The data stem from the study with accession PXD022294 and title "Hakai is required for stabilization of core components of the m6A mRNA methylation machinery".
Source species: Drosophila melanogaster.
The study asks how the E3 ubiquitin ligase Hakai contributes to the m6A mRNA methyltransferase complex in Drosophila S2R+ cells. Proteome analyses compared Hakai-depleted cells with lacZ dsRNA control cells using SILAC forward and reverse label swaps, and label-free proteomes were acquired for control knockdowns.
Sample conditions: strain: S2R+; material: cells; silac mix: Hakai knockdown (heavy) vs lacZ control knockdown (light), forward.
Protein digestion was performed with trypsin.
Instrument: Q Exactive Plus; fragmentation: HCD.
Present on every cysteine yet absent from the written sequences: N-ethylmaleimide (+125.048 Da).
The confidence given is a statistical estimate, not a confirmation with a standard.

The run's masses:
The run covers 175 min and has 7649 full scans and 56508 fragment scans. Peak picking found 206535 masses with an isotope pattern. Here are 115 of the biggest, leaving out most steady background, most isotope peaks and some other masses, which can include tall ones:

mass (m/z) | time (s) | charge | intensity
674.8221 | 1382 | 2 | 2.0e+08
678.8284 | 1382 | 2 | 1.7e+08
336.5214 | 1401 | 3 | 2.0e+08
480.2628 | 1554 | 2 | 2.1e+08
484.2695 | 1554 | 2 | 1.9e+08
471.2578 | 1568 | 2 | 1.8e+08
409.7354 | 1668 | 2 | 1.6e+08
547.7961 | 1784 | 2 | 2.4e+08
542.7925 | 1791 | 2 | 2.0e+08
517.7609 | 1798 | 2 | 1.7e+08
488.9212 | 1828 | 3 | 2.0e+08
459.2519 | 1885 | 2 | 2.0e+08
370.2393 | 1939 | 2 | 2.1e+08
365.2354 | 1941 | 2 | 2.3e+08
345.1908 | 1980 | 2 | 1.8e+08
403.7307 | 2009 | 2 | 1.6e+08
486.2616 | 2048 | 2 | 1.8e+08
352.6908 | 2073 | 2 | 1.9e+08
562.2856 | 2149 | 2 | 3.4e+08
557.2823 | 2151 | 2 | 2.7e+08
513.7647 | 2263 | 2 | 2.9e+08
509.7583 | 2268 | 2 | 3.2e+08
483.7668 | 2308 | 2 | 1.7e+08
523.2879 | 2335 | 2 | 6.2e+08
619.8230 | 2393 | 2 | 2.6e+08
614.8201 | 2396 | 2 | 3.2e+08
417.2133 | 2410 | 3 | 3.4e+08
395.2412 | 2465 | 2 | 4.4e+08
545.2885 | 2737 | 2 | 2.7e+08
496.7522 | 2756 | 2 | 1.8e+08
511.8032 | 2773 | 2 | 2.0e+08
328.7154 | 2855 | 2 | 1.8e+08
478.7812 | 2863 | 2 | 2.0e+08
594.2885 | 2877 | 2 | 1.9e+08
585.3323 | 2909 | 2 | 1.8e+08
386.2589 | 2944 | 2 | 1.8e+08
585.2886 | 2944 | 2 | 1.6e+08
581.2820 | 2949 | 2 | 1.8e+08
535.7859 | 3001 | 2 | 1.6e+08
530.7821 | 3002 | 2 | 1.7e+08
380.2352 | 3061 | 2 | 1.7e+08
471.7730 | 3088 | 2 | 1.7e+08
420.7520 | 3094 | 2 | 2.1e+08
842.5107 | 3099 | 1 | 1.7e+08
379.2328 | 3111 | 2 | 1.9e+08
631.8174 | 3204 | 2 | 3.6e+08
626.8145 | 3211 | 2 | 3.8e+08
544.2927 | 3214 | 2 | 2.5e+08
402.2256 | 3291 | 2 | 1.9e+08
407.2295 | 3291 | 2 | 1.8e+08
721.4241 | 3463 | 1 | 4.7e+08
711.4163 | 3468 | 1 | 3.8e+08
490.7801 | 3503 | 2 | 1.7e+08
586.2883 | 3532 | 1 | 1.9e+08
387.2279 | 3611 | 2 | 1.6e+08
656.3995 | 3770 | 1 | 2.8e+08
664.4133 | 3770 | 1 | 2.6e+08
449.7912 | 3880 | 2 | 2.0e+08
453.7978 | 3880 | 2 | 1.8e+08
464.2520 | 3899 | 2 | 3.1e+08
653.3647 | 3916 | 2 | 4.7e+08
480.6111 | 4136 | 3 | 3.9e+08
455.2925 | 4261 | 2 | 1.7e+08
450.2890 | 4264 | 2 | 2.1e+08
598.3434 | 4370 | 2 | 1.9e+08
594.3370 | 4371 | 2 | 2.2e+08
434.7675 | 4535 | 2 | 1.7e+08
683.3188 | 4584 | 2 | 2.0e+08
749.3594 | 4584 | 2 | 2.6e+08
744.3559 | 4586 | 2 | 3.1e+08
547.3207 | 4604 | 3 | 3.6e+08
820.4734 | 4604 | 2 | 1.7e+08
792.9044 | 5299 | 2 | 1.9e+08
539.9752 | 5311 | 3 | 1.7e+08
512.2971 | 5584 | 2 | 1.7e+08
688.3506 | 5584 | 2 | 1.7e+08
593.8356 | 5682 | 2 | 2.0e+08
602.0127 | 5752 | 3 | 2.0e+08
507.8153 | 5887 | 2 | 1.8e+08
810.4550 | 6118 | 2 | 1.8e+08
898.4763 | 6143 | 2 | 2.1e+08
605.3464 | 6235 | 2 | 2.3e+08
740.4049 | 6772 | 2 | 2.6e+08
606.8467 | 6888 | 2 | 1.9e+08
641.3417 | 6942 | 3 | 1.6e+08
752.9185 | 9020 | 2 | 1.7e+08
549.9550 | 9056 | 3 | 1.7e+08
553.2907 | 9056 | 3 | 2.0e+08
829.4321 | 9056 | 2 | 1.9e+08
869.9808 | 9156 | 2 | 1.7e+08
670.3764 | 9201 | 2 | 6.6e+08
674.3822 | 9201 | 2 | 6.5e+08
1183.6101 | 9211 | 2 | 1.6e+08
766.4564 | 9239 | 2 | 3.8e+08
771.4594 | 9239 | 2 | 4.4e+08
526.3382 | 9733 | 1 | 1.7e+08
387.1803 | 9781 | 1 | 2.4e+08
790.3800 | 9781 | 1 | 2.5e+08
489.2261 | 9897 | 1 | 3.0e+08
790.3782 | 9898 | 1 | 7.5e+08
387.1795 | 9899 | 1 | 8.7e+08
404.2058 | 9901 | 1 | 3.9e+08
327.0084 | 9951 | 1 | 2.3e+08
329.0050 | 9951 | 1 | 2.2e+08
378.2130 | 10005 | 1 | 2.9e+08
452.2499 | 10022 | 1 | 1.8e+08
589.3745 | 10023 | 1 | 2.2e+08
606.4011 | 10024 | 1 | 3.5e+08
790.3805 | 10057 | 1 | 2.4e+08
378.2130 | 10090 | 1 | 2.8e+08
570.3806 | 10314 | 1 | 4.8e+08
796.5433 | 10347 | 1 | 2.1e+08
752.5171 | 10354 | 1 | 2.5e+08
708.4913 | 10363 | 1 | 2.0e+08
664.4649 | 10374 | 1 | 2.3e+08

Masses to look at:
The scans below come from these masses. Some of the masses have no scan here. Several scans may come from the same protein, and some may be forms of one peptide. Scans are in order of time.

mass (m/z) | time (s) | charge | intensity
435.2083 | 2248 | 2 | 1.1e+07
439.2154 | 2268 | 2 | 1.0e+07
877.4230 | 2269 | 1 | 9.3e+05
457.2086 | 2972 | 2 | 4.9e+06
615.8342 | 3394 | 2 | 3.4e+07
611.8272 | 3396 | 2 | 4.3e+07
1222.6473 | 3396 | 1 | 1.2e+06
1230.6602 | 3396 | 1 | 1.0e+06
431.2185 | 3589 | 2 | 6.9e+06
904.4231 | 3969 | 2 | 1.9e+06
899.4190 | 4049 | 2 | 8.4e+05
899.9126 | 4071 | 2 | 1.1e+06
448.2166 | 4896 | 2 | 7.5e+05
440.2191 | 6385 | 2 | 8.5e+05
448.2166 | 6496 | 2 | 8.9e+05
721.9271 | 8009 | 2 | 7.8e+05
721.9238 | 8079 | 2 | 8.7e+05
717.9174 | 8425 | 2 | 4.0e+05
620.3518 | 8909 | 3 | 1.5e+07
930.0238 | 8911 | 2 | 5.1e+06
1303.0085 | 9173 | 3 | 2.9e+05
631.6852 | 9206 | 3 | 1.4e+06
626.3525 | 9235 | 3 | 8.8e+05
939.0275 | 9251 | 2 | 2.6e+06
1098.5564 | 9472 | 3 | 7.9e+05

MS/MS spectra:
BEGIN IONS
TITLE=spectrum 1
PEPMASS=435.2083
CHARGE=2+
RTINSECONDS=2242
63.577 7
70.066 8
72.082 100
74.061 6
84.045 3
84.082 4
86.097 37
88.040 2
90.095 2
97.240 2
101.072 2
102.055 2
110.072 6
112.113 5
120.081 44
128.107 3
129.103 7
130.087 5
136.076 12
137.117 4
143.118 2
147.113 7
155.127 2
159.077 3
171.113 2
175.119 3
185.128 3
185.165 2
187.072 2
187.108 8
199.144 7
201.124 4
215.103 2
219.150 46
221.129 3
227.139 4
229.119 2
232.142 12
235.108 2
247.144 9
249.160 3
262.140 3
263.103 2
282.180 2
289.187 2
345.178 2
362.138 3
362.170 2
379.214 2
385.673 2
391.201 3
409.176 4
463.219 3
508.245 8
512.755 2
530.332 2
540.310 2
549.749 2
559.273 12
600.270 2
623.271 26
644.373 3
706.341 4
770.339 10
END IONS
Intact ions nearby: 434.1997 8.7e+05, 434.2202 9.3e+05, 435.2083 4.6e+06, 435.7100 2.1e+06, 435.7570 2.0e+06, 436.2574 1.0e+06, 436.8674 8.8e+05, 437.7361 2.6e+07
Explained peaks:
147.113 → y1 +K
262.140 → y2 +D
409.176 → y3 +M[Oxidation]
508.245 → y4 +V
623.271 → y5 +D
770.339 → y6 +F
385.673 → y6^2
247.144 → b2 +VF
362.170 → b3 +D
129.103 → y1-H2O
130.087 → y1-NH3
345.178 → y3-CH4SO
559.273 → y5-CH4SO
706.341 → y6-CH4SO
219.150 → a2
187.108 → DV-CO internal
215.103 → DV internal
235.108 → FD-CO internal
263.103 → FD internal
362.138 → DVM[Oxidation] internal
72.082 → Imm-V
84.082 → Imm-K-NH3
88.040 → Imm-D
120.081 → Imm-F
ID: VFDVM[Oxidation]DK
Confidence in the match: 99%
Close rivals: n/a
Source protein: Peroxisomal multifunctional enzyme type 2 (Mfe2, Q9VXJ0)

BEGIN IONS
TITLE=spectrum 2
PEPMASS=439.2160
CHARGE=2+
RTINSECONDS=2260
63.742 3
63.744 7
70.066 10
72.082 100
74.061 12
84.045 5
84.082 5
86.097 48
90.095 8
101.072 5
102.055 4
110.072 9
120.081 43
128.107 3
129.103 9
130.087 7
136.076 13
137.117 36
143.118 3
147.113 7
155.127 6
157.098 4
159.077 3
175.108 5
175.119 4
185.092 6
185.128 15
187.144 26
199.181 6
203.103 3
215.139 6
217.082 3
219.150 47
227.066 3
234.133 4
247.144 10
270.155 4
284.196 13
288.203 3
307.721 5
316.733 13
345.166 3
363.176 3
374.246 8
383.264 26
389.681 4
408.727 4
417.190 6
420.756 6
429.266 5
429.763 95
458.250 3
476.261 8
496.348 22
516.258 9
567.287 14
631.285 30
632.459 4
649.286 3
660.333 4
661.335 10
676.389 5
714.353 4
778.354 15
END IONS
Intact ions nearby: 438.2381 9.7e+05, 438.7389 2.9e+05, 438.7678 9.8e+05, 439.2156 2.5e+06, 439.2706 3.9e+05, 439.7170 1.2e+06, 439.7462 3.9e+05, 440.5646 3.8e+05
Compared with scan 1, this peptide measures about 8.02 Da heavier. Recurring here: that scan's b2. Moved by the same mass: that scan's y1 to 155.127, y2 to 270.155, y3 to 417.190, y4 to 516.258, y5 to 631.285.
Explained peaks:
155.127 → y1 +K[Label:13C(6)15N(2)]
270.155 → y2 +D
417.190 → y3 +M[Oxidation]
516.258 → y4 +V
631.285 → y5 +D
778.354 → y6 +F
389.681 → y6^2
247.144 → b2 +VF
137.117 → y1-H2O
567.287 → y5-CH4SO
714.353 → y6-CH4SO
219.150 → a2
72.082 → Imm-V
120.081 → Imm-F
ID: VFDVM[Oxidation]DK[Label:13C(6)15N(2)]
Confidence in the match: 95%
Close rivals: n/a
Source protein: Peroxisomal multifunctional enzyme type 2 (Mfe2, Q9VXJ0)

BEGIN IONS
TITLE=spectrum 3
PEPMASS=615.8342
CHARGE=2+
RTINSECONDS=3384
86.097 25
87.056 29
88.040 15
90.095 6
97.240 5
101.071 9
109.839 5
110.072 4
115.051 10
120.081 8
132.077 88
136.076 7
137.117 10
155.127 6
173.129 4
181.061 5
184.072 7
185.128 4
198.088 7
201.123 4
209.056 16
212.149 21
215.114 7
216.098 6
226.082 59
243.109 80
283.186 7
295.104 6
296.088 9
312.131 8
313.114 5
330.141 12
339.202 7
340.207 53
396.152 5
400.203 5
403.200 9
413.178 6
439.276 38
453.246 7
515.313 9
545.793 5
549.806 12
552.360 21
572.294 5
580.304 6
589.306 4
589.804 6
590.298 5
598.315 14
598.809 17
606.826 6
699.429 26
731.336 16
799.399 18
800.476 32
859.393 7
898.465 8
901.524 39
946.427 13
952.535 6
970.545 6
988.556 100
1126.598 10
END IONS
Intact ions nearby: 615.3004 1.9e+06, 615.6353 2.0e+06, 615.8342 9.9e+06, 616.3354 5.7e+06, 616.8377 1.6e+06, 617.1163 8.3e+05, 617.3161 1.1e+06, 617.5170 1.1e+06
Explained peaks:
155.127 → y1 +K[Label:13C(6)15N(2)]
212.149 → y2 +G
283.186 → y3 +A
340.207 → y4 +G
439.276 → y5 +V
552.360 → y6 +I
699.429 → y7 +F
800.476 → y8 +T
901.524 → y9 +T
988.556 → y10 +S
243.109 → b2 +NQ
330.141 → b3 +S
137.117 → y1-H2O
970.545 → y10-H2O
549.806 → y11-H2O^2
226.082 → b2-NH3
312.131 → b3-H2O
313.114 → b3-NH3
413.178 → b4-H2O
87.056 → a1
215.114 → a2
606.826 → p-H2O^2
198.088 → QS-H2O internal
216.098 → QS internal
86.097 → Imm-L/I
101.071 → Imm-Q
120.081 → Imm-F
ID: NQSTTFIVGAGK[Label:13C(6)15N(2)]
Confidence in the match: 99%
Close rivals: n/a
Source protein: Peroxisomal multifunctional enzyme type 2 (Mfe2, Q9VXJ0)

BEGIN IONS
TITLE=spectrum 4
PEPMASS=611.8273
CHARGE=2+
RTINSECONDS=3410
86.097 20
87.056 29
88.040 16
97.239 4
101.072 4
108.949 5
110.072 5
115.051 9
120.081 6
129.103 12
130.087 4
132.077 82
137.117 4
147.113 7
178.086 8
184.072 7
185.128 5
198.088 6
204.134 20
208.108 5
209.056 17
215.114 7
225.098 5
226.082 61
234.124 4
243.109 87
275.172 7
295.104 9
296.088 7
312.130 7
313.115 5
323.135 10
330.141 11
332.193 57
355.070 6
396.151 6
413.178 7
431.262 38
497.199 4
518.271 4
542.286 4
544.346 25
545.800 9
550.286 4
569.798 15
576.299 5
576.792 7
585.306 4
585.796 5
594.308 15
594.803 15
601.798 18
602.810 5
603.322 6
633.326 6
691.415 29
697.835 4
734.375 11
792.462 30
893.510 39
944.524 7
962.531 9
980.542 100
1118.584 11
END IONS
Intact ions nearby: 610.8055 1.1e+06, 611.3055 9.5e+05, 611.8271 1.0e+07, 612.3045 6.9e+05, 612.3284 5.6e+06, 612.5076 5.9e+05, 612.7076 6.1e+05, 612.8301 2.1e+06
Compared with scan 3, the neutral mass is about 8.01 Da lighter. Shared peaks include that scan's b2 and b3. Shifted by that mass: that scan's y1 to 147.113, y2 to 204.134, y3 to 275.172, y4 to 332.193, y5 to 431.262.
Explained peaks:
147.113 → y1 +K
204.134 → y2 +G
275.172 → y3 +A
332.193 → y4 +G
431.262 → y5 +V
544.346 → y6 +I
691.415 → y7 +F
792.462 → y8 +T
893.510 → y9 +T
980.542 → y10 +S
243.109 → b2 +NQ
330.141 → b3 +S
129.103 → y1-H2O
130.087 → y1-NH3
962.531 → y10-H2O
545.800 → y11-H2O^2
225.098 → b2-H2O
226.082 → b2-NH3
312.130 → b3-H2O
313.115 → b3-NH3
413.178 → b4-H2O
87.056 → a1
215.114 → a2
86.097 → Imm-L/I
101.072 → Imm-Q
120.081 → Imm-F
ID: NQSTTFIVGAGK
Confidence in the match: 99%
Close rivals: n/a
Source protein: Peroxisomal multifunctional enzyme type 2 (Mfe2, Q9VXJ0)

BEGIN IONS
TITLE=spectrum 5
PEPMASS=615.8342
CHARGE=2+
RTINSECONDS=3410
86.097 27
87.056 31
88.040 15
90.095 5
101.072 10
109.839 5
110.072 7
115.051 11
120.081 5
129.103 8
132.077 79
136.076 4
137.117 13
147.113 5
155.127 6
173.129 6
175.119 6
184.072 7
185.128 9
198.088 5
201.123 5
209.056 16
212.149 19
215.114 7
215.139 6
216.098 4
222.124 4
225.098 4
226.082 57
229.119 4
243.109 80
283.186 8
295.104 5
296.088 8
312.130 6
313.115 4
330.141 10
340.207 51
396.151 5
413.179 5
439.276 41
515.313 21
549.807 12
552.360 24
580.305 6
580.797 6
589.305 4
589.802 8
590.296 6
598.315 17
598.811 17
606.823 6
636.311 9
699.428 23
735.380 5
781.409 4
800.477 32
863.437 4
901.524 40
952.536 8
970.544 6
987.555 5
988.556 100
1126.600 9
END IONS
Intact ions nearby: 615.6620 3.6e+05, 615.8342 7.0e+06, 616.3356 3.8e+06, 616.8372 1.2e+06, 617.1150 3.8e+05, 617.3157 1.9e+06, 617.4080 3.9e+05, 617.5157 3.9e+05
The same precursor as scan 3 and at about the same time. Shared peaks include that scan's y3, y4, y5, y6, y7, y8, y9 and y10.
Explained peaks:
155.127 → y1 +K[Label:13C(6)15N(2)]
212.149 → y2 +G
283.186 → y3 +A
340.207 → y4 +G
439.276 → y5 +V
552.360 → y6 +I
699.428 → y7 +F
800.477 → y8 +T
901.524 → y9 +T
988.556 → y10 +S
243.109 → b2 +NQ
330.141 → b3 +S
137.117 → y1-H2O
970.544 → y10-H2O
549.807 → y11-H2O^2
225.098 → b2-H2O
226.082 → b2-NH3
312.130 → b3-H2O
313.115 → b3-NH3
413.179 → b4-H2O
87.056 → a1
215.114 → a2
606.823 → p-H2O^2
198.088 → QS-H2O internal
216.098 → QS internal
86.097 → Imm-L/I
101.072 → Imm-Q
120.081 → Imm-F
ID: NQSTTFIVGAGK[Label:13C(6)15N(2)]
Confidence in the match: 99%
Close rivals: n/a
Source protein: Peroxisomal multifunctional enzyme type 2 (Mfe2, Q9VXJ0)

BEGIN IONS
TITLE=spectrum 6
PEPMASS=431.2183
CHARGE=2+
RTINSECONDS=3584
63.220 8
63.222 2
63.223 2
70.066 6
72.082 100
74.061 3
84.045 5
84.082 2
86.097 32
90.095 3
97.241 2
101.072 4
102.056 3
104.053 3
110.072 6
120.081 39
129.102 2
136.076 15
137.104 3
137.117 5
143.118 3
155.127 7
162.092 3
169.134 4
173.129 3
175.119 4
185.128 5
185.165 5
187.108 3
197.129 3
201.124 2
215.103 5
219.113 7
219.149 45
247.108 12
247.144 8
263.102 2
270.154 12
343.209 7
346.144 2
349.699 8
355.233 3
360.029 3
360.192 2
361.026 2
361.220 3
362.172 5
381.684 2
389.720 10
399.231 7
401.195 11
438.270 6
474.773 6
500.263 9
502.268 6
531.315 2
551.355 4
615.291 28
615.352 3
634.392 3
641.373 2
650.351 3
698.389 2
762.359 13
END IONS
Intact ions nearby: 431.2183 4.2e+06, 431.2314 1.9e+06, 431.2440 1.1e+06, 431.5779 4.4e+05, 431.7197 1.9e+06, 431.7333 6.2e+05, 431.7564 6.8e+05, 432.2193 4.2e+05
Compared with scan 2, the neutral mass is about 16.00 Da lighter. Shared peaks include scan 2's b2, y1 and y2. Shifted by that mass, divided by the ion's charge: scan 2's y3 to 401.195, y4 to 500.263, y5 to 615.291, y6 to 762.359, y6^2 to 381.684.
Explained peaks:
155.127 → y1 +K[Label:13C(6)15N(2)]
270.154 → y2 +D
401.195 → y3 +M
500.263 → y4 +V
615.291 → y5 +D
762.359 → y6 +F
381.684 → y6^2
247.144 → b2 +VF
362.172 → b3 +D
137.117 → y1-H2O
219.149 → a2
187.108 → DV-CO internal
215.103 → DV internal
263.102 → FD internal
346.144 → DVM internal
72.082 → Imm-V
104.053 → Imm-M
120.081 → Imm-F
ID: VFDVMDK[Label:13C(6)15N(2)]
Confidence in the match: 99%
Close rivals: n/a
Source protein: Peroxisomal multifunctional enzyme type 2 (Mfe2, Q9VXJ0)

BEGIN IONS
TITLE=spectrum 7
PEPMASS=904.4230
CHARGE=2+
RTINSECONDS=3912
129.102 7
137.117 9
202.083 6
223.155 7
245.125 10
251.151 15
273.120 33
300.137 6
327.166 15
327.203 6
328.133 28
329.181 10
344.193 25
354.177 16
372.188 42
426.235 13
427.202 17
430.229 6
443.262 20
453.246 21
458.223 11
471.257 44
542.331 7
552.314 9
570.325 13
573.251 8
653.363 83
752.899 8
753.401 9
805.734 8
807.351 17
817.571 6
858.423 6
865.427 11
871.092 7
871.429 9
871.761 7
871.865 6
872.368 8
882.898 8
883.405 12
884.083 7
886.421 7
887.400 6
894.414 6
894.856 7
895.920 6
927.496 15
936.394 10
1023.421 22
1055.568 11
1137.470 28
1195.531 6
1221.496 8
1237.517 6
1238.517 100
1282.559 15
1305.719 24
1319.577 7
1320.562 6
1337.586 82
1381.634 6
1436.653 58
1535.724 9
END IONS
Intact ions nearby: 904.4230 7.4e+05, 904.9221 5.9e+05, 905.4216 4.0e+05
Explained peaks:
329.181 → y3 +SGR[Label:13C(6)15N(4)]
458.223 → y4 +E
573.251 → y5 +D
807.351 → y7 +SF
936.394 → y8 +E
1023.421 → y9 +S
1137.470 → y10 +N
1238.517 → y11 +T
1337.586 → y12 +V
1436.653 → y13 +V
1535.724 → y14 +V
202.083 → b3 +GSG
273.120 → b4 +A
372.188 → b5 +V
471.257 → b6 +V
570.325 → b7 +V
1221.496 → y11-NH3
1319.577 → y12-H2O
1320.562 → y12-NH3
354.177 → b5-H2O
453.246 → b6-H2O
552.314 → b7-H2O
653.363 → b8-H2O
245.125 → a4
344.193 → a5
443.262 → a6
542.331 → a7
327.203 → GAVV internal
ID: GSGAVVVTNSESFDESGR[Label:13C(6)15N(4)]
Confidence in the match: 99%
Close rivals: n/a
Source protein: Peroxisomal multifunctional enzyme type 2 (Mfe2, Q9VXJ0)

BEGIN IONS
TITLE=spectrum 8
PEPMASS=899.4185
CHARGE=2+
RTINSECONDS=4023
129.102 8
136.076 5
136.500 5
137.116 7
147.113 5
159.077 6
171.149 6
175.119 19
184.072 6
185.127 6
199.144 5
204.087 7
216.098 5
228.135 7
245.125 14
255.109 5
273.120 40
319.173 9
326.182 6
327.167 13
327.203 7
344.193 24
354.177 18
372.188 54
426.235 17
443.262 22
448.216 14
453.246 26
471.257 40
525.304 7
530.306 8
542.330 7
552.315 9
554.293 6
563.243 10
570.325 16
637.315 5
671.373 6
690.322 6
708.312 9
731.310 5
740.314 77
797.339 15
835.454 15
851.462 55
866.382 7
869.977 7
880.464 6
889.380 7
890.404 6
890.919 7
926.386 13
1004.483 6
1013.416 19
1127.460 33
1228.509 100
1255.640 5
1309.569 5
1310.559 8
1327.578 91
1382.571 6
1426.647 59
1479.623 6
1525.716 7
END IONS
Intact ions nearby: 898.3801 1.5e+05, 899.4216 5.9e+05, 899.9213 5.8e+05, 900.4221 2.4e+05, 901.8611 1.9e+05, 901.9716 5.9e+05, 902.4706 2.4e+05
Compared with scan 7, the neutral mass is about 10.01 Da lighter. The peaks in common include scan 7's b4, b5, b6 and b7. Moved by the same mass: that scan's y3 to 319.173, y4 to 448.216, y5 to 563.243, y7 to 797.339, y8 to 926.386.
Explained peaks:
175.119 → y1 +R
319.173 → y3 +SG
448.216 → y4 +E
563.243 → y5 +D
797.339 → y7 +SF
926.386 → y8 +E
1013.416 → y9 +S
1127.460 → y10 +N
1228.509 → y11 +T
1327.578 → y12 +V
1426.647 → y13 +V
1525.716 → y14 +V
273.120 → b4
372.188 → b5 +V
471.257 → b6 +V
570.325 → b7 +V
671.373 → b8 +T
1309.569 → y12-H2O
1310.559 → y12-NH3
184.072 → b3-H2O
255.109 → b4-H2O
354.177 → b5-H2O
453.246 → b6-H2O
552.315 → b7-H2O
245.125 → a4
344.193 → a5
443.262 → a6
542.330 → a7
890.404 → p-H2O^2
171.149 → VV-CO internal
199.144 → VV internal
216.098 → TN internal
228.135 → GAV internal
327.203 → GAVV internal
ID: GSGAVVVTNSESFDESGR
Confidence in the match: 99%
Close rivals: n/a
Source protein: Peroxisomal multifunctional enzyme type 2 (Mfe2, Q9VXJ0)

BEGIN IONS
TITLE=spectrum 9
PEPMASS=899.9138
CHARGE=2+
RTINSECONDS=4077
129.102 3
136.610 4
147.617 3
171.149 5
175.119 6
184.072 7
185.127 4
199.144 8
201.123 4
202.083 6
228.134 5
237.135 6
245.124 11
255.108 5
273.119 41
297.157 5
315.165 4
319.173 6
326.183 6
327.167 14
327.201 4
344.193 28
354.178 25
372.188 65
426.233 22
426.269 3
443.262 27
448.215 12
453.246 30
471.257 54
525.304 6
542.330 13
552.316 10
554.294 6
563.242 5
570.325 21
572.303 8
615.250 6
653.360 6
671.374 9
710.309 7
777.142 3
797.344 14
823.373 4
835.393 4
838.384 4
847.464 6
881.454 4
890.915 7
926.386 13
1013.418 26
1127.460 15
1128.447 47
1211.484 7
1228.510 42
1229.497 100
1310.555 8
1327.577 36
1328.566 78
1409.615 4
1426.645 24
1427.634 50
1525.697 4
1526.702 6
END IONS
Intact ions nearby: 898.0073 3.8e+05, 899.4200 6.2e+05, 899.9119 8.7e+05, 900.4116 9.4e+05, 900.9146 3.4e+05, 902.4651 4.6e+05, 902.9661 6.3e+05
Against scan 8, the neutral mass is about 0.99 Da heavier. The peaks in common include that scan's b8, y1, y3, y4, y5, y7, y8 and y9. Moved by the same mass: scan 8's y10 to 1128.447, y11 to 1229.497, y12 to 1328.566, y13 to 1427.634, y14 to 1526.702.
Explained peaks:
175.119 → y1 +R
319.173 → y3 +SG
448.215 → y4 +E
563.242 → y5 +D
710.309 → y6 +F
797.344 → y7 +S
926.386 → y8 +E
1013.418 → y9 +S
1128.447 → y10 +N[Deamidated]
1229.497 → y11 +T
615.250 → y11^2
1328.566 → y12 +V
1427.634 → y13 +V
1526.702 → y14 +V
202.083 → b3 +GSG
273.119 → b4 +A
372.188 → b5 +V
471.257 → b6 +V
570.325 → b7 +V
671.374 → b8 +T
1211.484 → y11-H2O
1310.555 → y12-H2O
1409.615 → y13-H2O
184.072 → b3-H2O
255.108 → b4-H2O
354.178 → b5-H2O
453.246 → b6-H2O
552.316 → b7-H2O
653.360 → b8-H2O
245.124 → a4
344.193 → a5
443.262 → a6
542.330 → a7
171.149 → VV-CO internal
199.144 → VV internal
201.123 → VT internal
228.134 → GAV internal
315.165 → SGAV internal
327.201 → GAVV internal
ID: GSGAVVVTN[Deamidated]SESFDESGR
Confidence in the match: 98%
Close rivals: n/a
Source protein: Peroxisomal multifunctional enzyme type 2 (Mfe2, Q9VXJ0)

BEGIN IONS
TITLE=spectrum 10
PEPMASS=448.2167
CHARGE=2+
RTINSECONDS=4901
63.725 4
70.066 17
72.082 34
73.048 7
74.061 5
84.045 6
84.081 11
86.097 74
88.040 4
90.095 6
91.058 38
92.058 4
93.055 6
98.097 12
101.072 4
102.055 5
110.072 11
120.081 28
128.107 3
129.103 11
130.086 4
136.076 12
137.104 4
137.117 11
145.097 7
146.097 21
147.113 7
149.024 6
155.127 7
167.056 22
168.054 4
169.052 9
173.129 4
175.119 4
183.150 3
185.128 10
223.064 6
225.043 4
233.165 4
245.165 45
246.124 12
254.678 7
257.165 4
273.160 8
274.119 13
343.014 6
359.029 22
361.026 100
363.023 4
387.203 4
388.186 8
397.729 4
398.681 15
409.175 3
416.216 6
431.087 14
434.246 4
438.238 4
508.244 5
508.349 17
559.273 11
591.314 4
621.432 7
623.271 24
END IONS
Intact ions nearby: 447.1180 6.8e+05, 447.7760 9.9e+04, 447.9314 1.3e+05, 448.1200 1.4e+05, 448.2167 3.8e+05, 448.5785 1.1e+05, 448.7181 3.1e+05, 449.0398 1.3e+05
Explained peaks:
147.113 → y1 +K
409.175 → y3 +M[Oxidation]D
508.244 → y4 +V
623.271 → y5 +D
273.160 → b2 +[Delta:H(2)C(2)]-VF
388.186 → b3 +D
129.103 → y1-H2O
130.086 → y1-NH3
559.273 → y5-CH4SO
98.097 → a1
245.165 → a2
416.216 → p-CH4SO^2
72.082 → Imm-V
84.081 → Imm-K-NH3
88.040 → Imm-D
120.081 → Imm-F
ID: [Delta:H(2)C(2)]-VFDVM[Oxidation]DK
Confidence in the match: 45%
Close rivals: n/a
Source protein: Peroxisomal multifunctional enzyme type 2 (Mfe2, Q9VXJ0), if the peptide is right

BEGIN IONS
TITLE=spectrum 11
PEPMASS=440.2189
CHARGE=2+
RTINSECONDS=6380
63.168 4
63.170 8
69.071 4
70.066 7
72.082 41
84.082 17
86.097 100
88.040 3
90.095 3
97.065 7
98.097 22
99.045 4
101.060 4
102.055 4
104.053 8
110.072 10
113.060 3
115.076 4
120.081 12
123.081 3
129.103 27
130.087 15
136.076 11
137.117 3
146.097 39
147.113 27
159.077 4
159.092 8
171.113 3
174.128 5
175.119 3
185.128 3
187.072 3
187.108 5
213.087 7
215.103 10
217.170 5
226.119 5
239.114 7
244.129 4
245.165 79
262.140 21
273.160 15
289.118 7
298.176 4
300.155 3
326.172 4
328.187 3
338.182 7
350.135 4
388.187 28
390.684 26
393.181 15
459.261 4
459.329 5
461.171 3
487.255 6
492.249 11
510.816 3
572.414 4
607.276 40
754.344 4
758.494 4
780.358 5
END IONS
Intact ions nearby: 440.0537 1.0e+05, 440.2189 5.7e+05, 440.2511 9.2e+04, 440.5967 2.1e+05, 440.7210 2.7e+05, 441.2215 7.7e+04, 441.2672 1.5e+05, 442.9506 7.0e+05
Explained peaks:
147.113 → y1 +K
262.140 → y2 +D
393.181 → y3 +M
492.249 → y4 +V
607.276 → y5 +D
754.344 → y6 +F
273.160 → b2 +[Delta:H(2)C(2)]-VF
388.187 → b3 +D
487.255 → b4 +V
129.103 → y1-H2O
130.087 → y1-NH3
244.129 → y2-H2O
98.097 → a1
245.165 → a2
459.261 → a4
187.108 → DV-CO internal
215.103 → DV internal
461.171 → DVMD internal
72.082 → Imm-V
84.082 → Imm-K-NH3
88.040 → Imm-D
104.053 → Imm-M
120.081 → Imm-F
ID: [Delta:H(2)C(2)]-VFDVMDK
Confidence in the match: 75%
Close rivals: n/a
Source protein: Peroxisomal multifunctional enzyme type 2 (Mfe2, Q9VXJ0), if the peptide is right

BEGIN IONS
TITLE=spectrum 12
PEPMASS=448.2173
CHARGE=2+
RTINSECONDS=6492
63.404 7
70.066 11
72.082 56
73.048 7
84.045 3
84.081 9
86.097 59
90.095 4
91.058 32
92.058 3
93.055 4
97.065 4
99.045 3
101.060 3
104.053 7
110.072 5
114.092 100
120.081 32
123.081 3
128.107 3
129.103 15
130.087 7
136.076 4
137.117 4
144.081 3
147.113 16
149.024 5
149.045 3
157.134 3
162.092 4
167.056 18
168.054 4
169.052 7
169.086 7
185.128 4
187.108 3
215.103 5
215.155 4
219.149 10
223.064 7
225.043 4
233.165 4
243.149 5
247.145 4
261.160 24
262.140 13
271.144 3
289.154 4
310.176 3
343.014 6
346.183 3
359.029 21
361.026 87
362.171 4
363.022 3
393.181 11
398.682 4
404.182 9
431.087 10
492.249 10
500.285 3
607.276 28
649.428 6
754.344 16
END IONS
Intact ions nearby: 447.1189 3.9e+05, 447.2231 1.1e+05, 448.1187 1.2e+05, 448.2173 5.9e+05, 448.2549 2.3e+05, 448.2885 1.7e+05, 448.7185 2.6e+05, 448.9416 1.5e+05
Explained peaks:
147.113 → y1 +K
262.140 → y2 +D
393.181 → y3 +M
492.249 → y4 +V
607.276 → y5 +D
754.344 → y6 +F
289.154 → b2 +[Acetyl]-VF
404.182 → b3 +D
129.103 → y1-H2O
130.087 → y1-NH3
271.144 → b2-H2O
114.092 → a1
261.160 → a2
187.108 → DV-CO internal
215.103 → DV internal
362.171 → FDV internal
72.082 → Imm-V
84.081 → Imm-K-NH3
104.053 → Imm-M
120.081 → Imm-F
ID: [Acetyl]-VFDVMDK
Confidence in the match: 90%
Close rivals: n/a
Source protein: Peroxisomal multifunctional enzyme type 2 (Mfe2, Q9VXJ0)

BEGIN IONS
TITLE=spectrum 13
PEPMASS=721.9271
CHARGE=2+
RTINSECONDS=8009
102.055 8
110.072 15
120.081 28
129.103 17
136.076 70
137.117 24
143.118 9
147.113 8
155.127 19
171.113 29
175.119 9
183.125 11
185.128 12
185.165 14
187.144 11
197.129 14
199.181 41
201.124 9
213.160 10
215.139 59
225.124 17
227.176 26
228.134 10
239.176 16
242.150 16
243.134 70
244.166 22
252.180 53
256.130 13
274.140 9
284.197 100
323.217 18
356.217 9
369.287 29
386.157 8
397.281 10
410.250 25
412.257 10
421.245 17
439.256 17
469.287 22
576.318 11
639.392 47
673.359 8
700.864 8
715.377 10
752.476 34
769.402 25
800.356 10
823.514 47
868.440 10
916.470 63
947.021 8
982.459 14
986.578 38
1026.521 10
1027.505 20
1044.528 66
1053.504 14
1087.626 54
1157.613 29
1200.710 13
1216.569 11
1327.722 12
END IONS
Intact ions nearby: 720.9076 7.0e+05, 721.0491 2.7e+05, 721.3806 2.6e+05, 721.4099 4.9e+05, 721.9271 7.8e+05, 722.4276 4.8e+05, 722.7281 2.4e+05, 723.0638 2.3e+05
Explained peaks:
155.127 → y1 +K[Label:13C(6)15N(2)]
469.287 → y5
639.392 → y7 +GI
752.476 → y8 +L
823.514 → y9 +A
986.578 → y10 +Y
1087.626 → y11 +T
1200.710 → y12 +I
243.134 → b2 +EL
356.217 → b3 +I
137.117 → y1-H2O
323.217 → y3-H2O
225.124 → b2-H2O
439.256 → b4-H2O
673.359 → b6-H2O
102.055 → a1
215.139 → a2
228.134 → GIG internal
242.150 → ALG internal
284.197 → LGI internal
136.076 → Imm-Y
ID: ELITYALGIGASVK[Label:13C(6)15N(2)]
Confidence in the match: 90%
Close rivals: n/a
Source protein: Peroxisomal multifunctional enzyme type 2 (Mfe2, Q9VXJ0)

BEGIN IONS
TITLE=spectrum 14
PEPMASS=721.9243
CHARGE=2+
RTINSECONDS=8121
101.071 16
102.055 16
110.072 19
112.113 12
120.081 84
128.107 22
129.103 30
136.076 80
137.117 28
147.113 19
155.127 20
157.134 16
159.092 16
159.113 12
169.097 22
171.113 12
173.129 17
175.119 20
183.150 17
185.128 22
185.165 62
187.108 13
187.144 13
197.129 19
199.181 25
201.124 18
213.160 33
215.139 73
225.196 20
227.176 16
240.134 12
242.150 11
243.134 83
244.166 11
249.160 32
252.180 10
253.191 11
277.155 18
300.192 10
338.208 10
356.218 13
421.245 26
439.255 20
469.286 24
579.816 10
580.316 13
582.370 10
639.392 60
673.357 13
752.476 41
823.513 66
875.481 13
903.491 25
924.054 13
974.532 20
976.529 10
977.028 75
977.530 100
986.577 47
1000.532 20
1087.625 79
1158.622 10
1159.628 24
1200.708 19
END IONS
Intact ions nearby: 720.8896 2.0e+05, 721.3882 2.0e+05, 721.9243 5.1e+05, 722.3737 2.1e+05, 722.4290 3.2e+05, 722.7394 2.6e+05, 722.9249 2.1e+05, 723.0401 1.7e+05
Same precursor as scan 13, but 2 min later. Recurring here: that scan's y1, y5, y7, y8, y9, y10, y11 and y12.
Explained peaks:
155.127 → y1 +K[Label:13C(6)15N(2)]
469.286 → y5
582.370 → y6 +I
639.392 → y7 +G
752.476 → y8 +L
823.513 → y9 +A
986.577 → y10 +Y
1087.625 → y11 +T
1200.708 → y12 +I
243.134 → b2 +EL
356.218 → b3 +I
137.117 → y1-H2O
338.208 → b3-H2O
439.255 → b4-H2O
673.357 → b6-H2O
102.055 → a1
215.139 → a2
242.150 → ALG internal
136.076 → Imm-Y
ID: ELITYALGIGASVK[Label:13C(6)15N(2)]
Confidence in the match: 99%
Close rivals: n/a
Source protein: Peroxisomal multifunctional enzyme type 2 (Mfe2, Q9VXJ0)

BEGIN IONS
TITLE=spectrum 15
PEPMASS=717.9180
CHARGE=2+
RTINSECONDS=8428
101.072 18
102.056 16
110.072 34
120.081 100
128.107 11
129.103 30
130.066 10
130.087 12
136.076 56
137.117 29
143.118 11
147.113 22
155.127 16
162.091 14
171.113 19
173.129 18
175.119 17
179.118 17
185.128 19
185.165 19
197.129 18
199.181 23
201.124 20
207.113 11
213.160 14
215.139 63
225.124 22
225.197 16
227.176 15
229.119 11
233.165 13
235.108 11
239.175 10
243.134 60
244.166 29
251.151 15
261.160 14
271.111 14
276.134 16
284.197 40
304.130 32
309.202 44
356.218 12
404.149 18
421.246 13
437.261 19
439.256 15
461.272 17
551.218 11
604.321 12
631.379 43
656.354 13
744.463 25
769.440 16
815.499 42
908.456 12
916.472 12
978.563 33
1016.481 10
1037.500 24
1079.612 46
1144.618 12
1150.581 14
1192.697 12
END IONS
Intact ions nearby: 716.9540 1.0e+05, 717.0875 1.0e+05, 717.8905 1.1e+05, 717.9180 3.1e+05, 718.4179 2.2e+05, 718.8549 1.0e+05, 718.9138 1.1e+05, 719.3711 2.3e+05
Compared with scan 14, the neutral mass is about 8.01 Da lighter. Recurring here: that scan's b2 and b3. Shifted by that mass: scan 14's y1 to 147.113, y5 to 461.272, y7 to 631.379, y8 to 744.463, y9 to 815.499.
Explained peaks:
147.113 → y1 +K
461.272 → y5
631.379 → y7 +GI
744.463 → y8 +L
815.499 → y9 +A
978.563 → y10 +Y
1079.612 → y11 +T
1192.697 → y12 +I
243.134 → b2 +EL
356.218 → b3 +I
129.103 → y1-H2O
130.087 → y1-NH3
225.124 → b2-H2O
439.256 → b4-H2O
102.056 → a1
215.139 → a2
284.197 → LGI internal
136.076 → Imm-Y
ID: ELITYALGIGASVK
Confidence in the match: 99%
Close rivals: n/a
Source protein: Peroxisomal multifunctional enzyme type 2 (Mfe2, Q9VXJ0)

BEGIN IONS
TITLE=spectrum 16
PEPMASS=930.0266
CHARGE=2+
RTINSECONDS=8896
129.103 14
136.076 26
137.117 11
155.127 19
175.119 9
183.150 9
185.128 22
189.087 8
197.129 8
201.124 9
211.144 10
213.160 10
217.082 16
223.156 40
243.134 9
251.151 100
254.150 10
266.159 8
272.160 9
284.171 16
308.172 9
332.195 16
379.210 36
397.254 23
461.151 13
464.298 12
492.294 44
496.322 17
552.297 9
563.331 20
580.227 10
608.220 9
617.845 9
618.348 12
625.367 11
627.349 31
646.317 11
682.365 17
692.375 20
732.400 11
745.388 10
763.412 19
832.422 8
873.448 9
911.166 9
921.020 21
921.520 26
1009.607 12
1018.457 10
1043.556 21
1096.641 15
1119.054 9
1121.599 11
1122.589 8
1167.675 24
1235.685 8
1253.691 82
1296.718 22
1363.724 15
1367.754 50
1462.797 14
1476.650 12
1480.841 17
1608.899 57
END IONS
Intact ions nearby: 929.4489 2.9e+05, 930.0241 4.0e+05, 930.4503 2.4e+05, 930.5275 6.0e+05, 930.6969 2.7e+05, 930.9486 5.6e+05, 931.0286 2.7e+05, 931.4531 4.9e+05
Explained peaks:
155.127 → y1 +K[Label:13C(6)15N(2)]
284.171 → y2 +E
397.254 → y3 +L
496.322 → y4 +V
625.367 → y5 +E
1009.607 → y9
1096.641 → y10 +S
1167.675 → y11 +A
1296.718 → y12 +E
1367.754 → y13 +A
1480.841 → y14 +I
1608.899 → y16 +GA
251.151 → b2 +HL
308.172 → b3 +G
379.210 → b4 +A
492.294 → b5 +I
563.331 → b6 +A
692.375 → b7 +E
763.412 → b8 +A
1121.599 → b12
617.845 → b13^2 +L
1363.724 → b14 +E
682.365 → b14^2
1462.797 → b15 +V
137.117 → y1-H2O
266.159 → y2-H2O
552.297 → b12-H2O^2
223.156 → a2
464.298 → a5
921.020 → p-H2O^2
921.520 → p-NH3^2
185.128 → AI internal
213.160 → VL internal
243.134 → LE internal
254.150 → GTL-H2O internal
272.160 → GTL internal
618.348 → b13^2 iso1
ID: HLGAIAEASGTLLEVLEK[Label:13C(6)15N(2)]
Confidence in the match: 99%
Close rivals: n/a
Source protein: Peroxisomal multifunctional enzyme type 2 (Mfe2, Q9VXJ0)

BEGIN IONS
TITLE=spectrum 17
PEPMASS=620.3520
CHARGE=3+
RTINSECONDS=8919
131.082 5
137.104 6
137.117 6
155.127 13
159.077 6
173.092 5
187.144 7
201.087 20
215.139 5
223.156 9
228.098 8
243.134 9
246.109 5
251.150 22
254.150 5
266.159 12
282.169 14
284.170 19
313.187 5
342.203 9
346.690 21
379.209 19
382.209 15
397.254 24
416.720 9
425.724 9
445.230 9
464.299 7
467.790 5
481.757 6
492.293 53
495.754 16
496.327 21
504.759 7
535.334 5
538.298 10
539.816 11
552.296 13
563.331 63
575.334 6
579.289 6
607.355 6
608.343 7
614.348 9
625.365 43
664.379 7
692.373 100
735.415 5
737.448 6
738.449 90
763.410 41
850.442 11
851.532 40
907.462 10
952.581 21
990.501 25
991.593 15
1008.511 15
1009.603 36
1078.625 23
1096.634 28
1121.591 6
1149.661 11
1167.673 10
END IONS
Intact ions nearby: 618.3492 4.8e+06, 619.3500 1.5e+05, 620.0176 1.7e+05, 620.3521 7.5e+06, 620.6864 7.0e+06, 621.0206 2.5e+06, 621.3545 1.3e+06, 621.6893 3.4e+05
The same neutral mass as scan 16, in a different charge state and at about the same time. The peaks in common include scan 16's y1, y2, y3, y4, y5, y9, y10 and y11.
Explained peaks:
155.127 → y1 +K[Label:13C(6)15N(2)]
284.170 → y2 +E
397.254 → y3 +L
496.327 → y4 +V
625.365 → y5 +E
313.187 → y5^2
738.449 → y6 +L
851.532 → y7 +L
952.581 → y8 +T
1009.603 → y9 +G
1096.634 → y10 +S
1167.673 → y11 +A
251.150 → b2 +HL
379.209 → b4 +GA
492.293 → b5 +I
563.331 → b6 +A
282.169 → b6^2
692.373 → b7 +E
346.690 → b7^2
763.410 → b8 +A
382.209 → b8^2
850.442 → b9 +S
425.724 → b9^2
907.462 → b10 +G
1008.511 → b11 +T
504.759 → b11^2
1121.591 → b12 +L
137.117 → y1-H2O
266.159 → y2-H2O
607.355 → y5-H2O
608.343 → y5-NH3
467.790 → y8-H2O^2
991.593 → y9-H2O
1078.625 → y10-H2O
539.816 → y10-H2O^2
1149.661 → y11-H2O
575.334 → y11-H2O^2
416.720 → b9-H2O^2
445.230 → b10-H2O^2
990.501 → b11-H2O
495.754 → b11-H2O^2
552.296 → b12-H2O^2
223.156 → a2
464.299 → a5
535.334 → a6
664.379 → a7
735.415 → a8
614.348 → p-H2O^3
131.082 → AS-CO internal
159.077 → AS internal
173.092 → AE-CO internal
187.144 → TL-CO internal
201.087 → AE internal
215.139 → TL internal
228.098 → SGT-H2O internal
243.134 → LE internal
246.109 → SGT internal
342.203 → LEV internal
ID: HLGAIAEASGTLLEVLEK[Label:13C(6)15N(2)]
Confidence in the match: 99%
Close rivals: n/a
Source protein: Peroxisomal multifunctional enzyme type 2 (Mfe2, Q9VXJ0)

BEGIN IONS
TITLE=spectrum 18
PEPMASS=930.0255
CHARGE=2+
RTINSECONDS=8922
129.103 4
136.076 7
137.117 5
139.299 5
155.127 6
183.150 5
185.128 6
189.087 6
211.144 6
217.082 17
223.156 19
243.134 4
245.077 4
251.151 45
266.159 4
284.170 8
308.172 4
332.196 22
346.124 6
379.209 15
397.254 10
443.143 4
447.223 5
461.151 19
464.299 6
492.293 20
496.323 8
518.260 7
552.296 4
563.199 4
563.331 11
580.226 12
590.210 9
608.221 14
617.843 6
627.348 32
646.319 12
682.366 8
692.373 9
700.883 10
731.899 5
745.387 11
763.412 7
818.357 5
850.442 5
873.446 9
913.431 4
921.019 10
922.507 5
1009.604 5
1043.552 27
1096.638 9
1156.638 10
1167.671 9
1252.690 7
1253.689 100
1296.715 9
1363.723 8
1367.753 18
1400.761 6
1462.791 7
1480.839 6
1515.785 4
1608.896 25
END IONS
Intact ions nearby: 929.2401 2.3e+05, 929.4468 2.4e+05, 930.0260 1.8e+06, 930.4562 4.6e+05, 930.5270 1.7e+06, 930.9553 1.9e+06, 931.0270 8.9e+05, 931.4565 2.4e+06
Same precursor as scan 16 and at about the same time. Shared peaks include that scan's y4, y9, y10, y11, y12, y13, y14 and y16.
Explained peaks:
155.127 → y1 +K[Label:13C(6)15N(2)]
284.170 → y2 +E
397.254 → y3 +L
496.323 → y4 +V
1009.604 → y9
1096.638 → y10 +S
1167.671 → y11 +A
1296.715 → y12 +E
1367.753 → y13 +A
1480.839 → y14 +I
1608.896 → y16 +GA
251.151 → b2 +HL
308.172 → b3 +G
379.209 → b4 +A
492.293 → b5 +I
563.331 → b6 +A
692.373 → b7 +E
763.412 → b8 +A
850.442 → b9 +S
617.843 → b13^2
1363.723 → b14 +E
682.366 → b14^2
1462.791 → b15 +V
731.899 → b15^2
137.117 → y1-H2O
266.159 → y2-H2O
552.296 → b12-H2O^2
223.156 → a2
464.299 → a5
921.019 → p-H2O^2
185.128 → AI internal
243.134 → LE internal
ID: HLGAIAEASGTLLEVLEK[Label:13C(6)15N(2)]
Confidence in the match: 99%
Close rivals: n/a
Source protein: Peroxisomal multifunctional enzyme type 2 (Mfe2, Q9VXJ0)

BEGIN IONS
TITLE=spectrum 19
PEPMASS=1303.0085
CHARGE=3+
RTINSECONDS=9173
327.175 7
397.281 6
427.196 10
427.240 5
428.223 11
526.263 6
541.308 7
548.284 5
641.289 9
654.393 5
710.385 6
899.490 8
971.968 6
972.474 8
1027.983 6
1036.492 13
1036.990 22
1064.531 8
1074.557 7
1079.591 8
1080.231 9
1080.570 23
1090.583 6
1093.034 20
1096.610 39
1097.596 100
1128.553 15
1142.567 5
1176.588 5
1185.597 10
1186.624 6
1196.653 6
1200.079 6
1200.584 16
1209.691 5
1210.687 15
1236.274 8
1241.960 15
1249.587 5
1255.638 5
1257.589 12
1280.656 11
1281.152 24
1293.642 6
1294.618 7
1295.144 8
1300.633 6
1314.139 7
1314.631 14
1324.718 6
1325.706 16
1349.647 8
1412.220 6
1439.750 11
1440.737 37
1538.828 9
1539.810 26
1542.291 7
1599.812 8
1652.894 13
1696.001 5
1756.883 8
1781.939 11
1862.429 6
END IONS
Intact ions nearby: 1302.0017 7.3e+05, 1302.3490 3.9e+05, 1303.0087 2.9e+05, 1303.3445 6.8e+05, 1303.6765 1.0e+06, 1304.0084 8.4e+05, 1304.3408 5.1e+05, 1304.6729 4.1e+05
Explained peaks:
427.240 → y4
1096.610 → y11
1209.691 → y12 +L
1324.718 → y13 +D
1439.750 → y14 +D
1538.828 → y15 +V
710.385 → b7
972.474 → b9 +DF
1128.553 → b20^2
1349.647 → b24^2
1079.591 → y11-NH3
1176.588 → b21-NH3^2
ID: ALPNSQVDFSNILHGEQYLEIVDDLPTSGTLLTNGK[Label:13C(6)15N(2)]
Confidence in the match: 90%
Close rivals: n/a
Source protein: Peroxisomal multifunctional enzyme type 2 (Mfe2, Q9VXJ0)

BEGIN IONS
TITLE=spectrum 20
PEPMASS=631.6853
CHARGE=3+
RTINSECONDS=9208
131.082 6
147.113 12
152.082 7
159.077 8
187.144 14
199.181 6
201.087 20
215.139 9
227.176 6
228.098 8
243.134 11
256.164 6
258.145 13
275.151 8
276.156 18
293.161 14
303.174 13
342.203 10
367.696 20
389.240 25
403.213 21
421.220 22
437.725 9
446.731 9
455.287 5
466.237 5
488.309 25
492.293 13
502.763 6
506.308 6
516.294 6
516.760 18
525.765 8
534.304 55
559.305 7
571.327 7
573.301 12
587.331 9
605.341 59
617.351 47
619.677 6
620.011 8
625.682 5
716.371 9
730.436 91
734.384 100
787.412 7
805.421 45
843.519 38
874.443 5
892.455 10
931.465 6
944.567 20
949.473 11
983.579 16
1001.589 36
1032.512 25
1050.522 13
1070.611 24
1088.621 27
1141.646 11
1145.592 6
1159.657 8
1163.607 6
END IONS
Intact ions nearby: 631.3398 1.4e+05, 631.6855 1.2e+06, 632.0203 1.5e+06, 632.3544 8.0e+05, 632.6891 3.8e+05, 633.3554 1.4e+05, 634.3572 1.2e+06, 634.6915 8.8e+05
Explained peaks: none made
ID: unidentified

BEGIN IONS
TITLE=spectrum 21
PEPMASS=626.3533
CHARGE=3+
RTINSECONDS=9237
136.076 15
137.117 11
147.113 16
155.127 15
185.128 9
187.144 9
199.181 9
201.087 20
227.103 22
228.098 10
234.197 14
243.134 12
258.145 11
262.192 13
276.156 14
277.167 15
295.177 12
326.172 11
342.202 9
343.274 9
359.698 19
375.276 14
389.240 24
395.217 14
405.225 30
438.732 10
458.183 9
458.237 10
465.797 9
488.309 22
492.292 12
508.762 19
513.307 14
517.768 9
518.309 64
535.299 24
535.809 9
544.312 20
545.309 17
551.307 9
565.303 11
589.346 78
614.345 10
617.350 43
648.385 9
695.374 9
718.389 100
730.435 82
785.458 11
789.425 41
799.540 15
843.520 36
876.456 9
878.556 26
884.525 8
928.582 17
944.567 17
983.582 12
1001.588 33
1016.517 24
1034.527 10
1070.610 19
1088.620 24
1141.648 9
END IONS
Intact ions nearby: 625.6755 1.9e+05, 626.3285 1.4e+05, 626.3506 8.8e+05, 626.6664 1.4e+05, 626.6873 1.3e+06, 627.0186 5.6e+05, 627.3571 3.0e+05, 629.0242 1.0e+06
Explained peaks:
147.113 → y1 +K
276.156 → y2 +E
389.240 → y3 +L
488.309 → y4 +V
617.350 → y5 +E
730.435 → y6 +L
843.520 → y7 +L
944.567 → y8 +T
1001.588 → y9 +G
1088.620 → y10 +S
277.167 → b2 +[Delta:H(2)C(2)]-HL
405.225 → b4 +GA
518.309 → b5 +I
589.346 → b6 +A
295.177 → b6^2
718.389 → b7 +E
359.698 → b7^2
789.425 → b8 +A
395.217 → b8^2
876.456 → b9 +S
438.732 → b9^2
1034.527 → b11 +GT
517.768 → b11^2
695.374 → b14^2 +LLE
258.145 → y2-H2O
983.582 → y9-H2O
492.292 → y9-H2O^2
1070.610 → y10-H2O
535.809 → y10-H2O^2
1141.648 → y11-H2O
458.237 → b10-H2O^2
1016.517 → b11-H2O
508.762 → b11-H2O^2
565.303 → b12-H2O^2
185.128 → AI internal
201.087 → AE internal
243.134 → LE internal
342.202 → LEV internal
ID: [Delta:H(2)C(2)]-HLGAIAEASGTLLEVLEK
Confidence in the match: 45%
Close rivals: n/a
Source protein: Peroxisomal multifunctional enzyme type 2 (Mfe2, Q9VXJ0), if the peptide is right

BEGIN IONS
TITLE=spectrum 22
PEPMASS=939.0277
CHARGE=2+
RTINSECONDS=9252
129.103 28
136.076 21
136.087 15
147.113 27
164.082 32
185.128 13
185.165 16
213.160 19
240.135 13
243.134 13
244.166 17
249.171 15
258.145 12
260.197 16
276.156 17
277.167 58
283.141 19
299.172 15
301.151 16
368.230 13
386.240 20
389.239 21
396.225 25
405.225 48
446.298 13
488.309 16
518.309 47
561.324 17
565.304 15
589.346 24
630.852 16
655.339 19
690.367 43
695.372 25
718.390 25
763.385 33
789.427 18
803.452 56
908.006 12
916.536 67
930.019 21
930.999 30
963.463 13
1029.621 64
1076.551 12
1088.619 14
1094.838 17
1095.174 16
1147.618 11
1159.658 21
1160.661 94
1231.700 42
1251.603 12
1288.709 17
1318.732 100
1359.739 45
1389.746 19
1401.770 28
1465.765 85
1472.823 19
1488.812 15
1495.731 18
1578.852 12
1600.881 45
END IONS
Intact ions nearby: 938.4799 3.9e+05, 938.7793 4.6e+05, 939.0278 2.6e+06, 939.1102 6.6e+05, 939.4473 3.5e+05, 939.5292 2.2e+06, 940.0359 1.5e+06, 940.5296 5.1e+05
Explained peaks:
147.113 → y1 +K
276.156 → y2 +E
389.239 → y3 +L
488.309 → y4 +V
1088.619 → y10
1159.658 → y11 +A
1288.709 → y12 +E
1359.739 → y13 +A
1472.823 → y14 +I
1600.881 → y16 +GA
164.082 → b1 +[Delta:H(2)C(2)]-H
277.167 → b2 +L
405.225 → b4 +GA
518.309 → b5 +I
589.346 → b6 +A
718.390 → b7 +E
789.427 → b8 +A
1147.618 → b12
630.852 → b13^2 +L
1389.746 → b14 +E
695.372 → b14^2
1488.812 → b15 +V
129.103 → y1-H2O
258.145 → y2-H2O
565.304 → b12-H2O^2
136.087 → a1
249.171 → a2
930.019 → p-H2O^2
ID: [Delta:H(2)C(2)]-HLGAIAEASGTLLEVLEK
Confidence in the match: 65%
Close rivals: n/a
Source protein: Peroxisomal multifunctional enzyme type 2 (Mfe2, Q9VXJ0), if the peptide is right

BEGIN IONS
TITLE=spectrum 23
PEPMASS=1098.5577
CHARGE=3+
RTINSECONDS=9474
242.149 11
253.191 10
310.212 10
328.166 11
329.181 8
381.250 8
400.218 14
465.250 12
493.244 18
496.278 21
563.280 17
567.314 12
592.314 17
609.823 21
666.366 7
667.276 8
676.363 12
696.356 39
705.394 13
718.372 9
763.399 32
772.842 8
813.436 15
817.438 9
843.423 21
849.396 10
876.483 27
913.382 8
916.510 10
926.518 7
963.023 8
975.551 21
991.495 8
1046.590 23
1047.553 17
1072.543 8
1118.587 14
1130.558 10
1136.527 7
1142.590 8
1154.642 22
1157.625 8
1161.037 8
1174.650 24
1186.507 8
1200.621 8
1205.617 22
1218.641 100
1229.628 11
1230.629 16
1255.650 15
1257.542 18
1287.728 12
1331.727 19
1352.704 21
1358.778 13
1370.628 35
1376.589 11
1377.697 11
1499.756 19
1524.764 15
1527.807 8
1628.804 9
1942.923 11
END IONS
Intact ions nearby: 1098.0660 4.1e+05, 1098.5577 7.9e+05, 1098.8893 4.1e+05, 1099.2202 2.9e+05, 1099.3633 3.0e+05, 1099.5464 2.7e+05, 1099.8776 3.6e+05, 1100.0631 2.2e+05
Explained peaks:
1218.641 → y11
609.823 → y11^2
1331.727 → y12 +L
666.366 → y12^2
1186.507 → b10
1257.542 → b11 +A
1370.628 → b12 +I
1154.642 → y11-CH4SO
1200.621 → y11-H2O
310.212 → VLP internal
381.250 → LPGL internal
493.244 → PTFF internal
592.314 → PTFFV internal
705.394 → PTFFVL internal
ID: FLYENDADFAAIPTFFVLPGLLLQM[Oxidation]STDK picked at isotope +1
Confidence in the match: 60%
Close rivals: n/a
Source protein: Peroxisomal multifunctional enzyme type 2 (Mfe2, Q9VXJ0), if the peptide is right

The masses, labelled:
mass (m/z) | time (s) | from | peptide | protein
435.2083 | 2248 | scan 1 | VFDVM[Oxidation]DK | Mfe2
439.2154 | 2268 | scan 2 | VFDVM[Oxidation]DK[Label:13C(6)15N(2)] | Mfe2
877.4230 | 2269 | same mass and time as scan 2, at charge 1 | VFDVM[Oxidation]DK[Label:13C(6)15N(2)] | Mfe2
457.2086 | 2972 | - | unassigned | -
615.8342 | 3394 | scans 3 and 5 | NQSTTFIVGAGK[Label:13C(6)15N(2)] | Mfe2
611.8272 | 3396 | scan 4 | NQSTTFIVGAGK | Mfe2
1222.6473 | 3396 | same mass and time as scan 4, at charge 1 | NQSTTFIVGAGK | Mfe2
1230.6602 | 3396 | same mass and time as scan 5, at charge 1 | NQSTTFIVGAGK[Label:13C(6)15N(2)] | Mfe2
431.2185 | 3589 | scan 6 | VFDVMDK[Label:13C(6)15N(2)] | Mfe2
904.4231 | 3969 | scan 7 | GSGAVVVTNSESFDESGR[Label:13C(6)15N(4)] | Mfe2
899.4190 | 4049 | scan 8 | GSGAVVVTNSESFDESGR | Mfe2
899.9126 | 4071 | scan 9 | GSGAVVVTN[Deamidated]SESFDESGR | Mfe2
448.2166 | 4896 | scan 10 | [Delta:H(2)C(2)]-VFDVM[Oxidation]DK (only a guess) | Mfe2, if the peptide is right
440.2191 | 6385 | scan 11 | [Delta:H(2)C(2)]-VFDVMDK (uncertain) | Mfe2, if the peptide is right
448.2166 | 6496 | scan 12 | [Acetyl]-VFDVMDK | Mfe2
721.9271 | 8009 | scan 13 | ELITYALGIGASVK[Label:13C(6)15N(2)] | Mfe2
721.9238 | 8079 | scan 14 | ELITYALGIGASVK[Label:13C(6)15N(2)] | Mfe2
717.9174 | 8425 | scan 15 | ELITYALGIGASVK | Mfe2
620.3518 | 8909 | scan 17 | HLGAIAEASGTLLEVLEK[Label:13C(6)15N(2)] | Mfe2
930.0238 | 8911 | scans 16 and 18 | HLGAIAEASGTLLEVLEK[Label:13C(6)15N(2)] | Mfe2
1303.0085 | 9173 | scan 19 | ALPNSQVDFSNILHGEQYLEIVDDLPTSGTLLTNGK[Label:13C(6)15N(2)] | Mfe2
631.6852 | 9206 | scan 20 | unassigned | -
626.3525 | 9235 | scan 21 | [Delta:H(2)C(2)]-HLGAIAEASGTLLEVLEK (only a guess) | Mfe2, if the peptide is right
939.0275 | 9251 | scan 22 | [Delta:H(2)C(2)]-HLGAIAEASGTLLEVLEK (uncertain) | Mfe2, if the peptide is right
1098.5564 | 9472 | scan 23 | FLYENDADFAAIPTFFVLPGLLLQM[Oxidation]STDK picked at isotope +1 (uncertain) | Mfe2, if the peptide is right

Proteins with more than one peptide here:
- Scans 1, 2, 3, 4, 5, 6, 7, 8, 9, 12, 13, 14, 15, 16, 17, 18 and 19: 6 peptides of Peroxisomal multifunctional enzyme type 2 (Mfe2, Q9VXJ0). These scans cover residues 288-305, 324-337, 377-437 and 442-453 of its 598 residues. Scans 10, 11, 21, 22 and 23 may belong here too.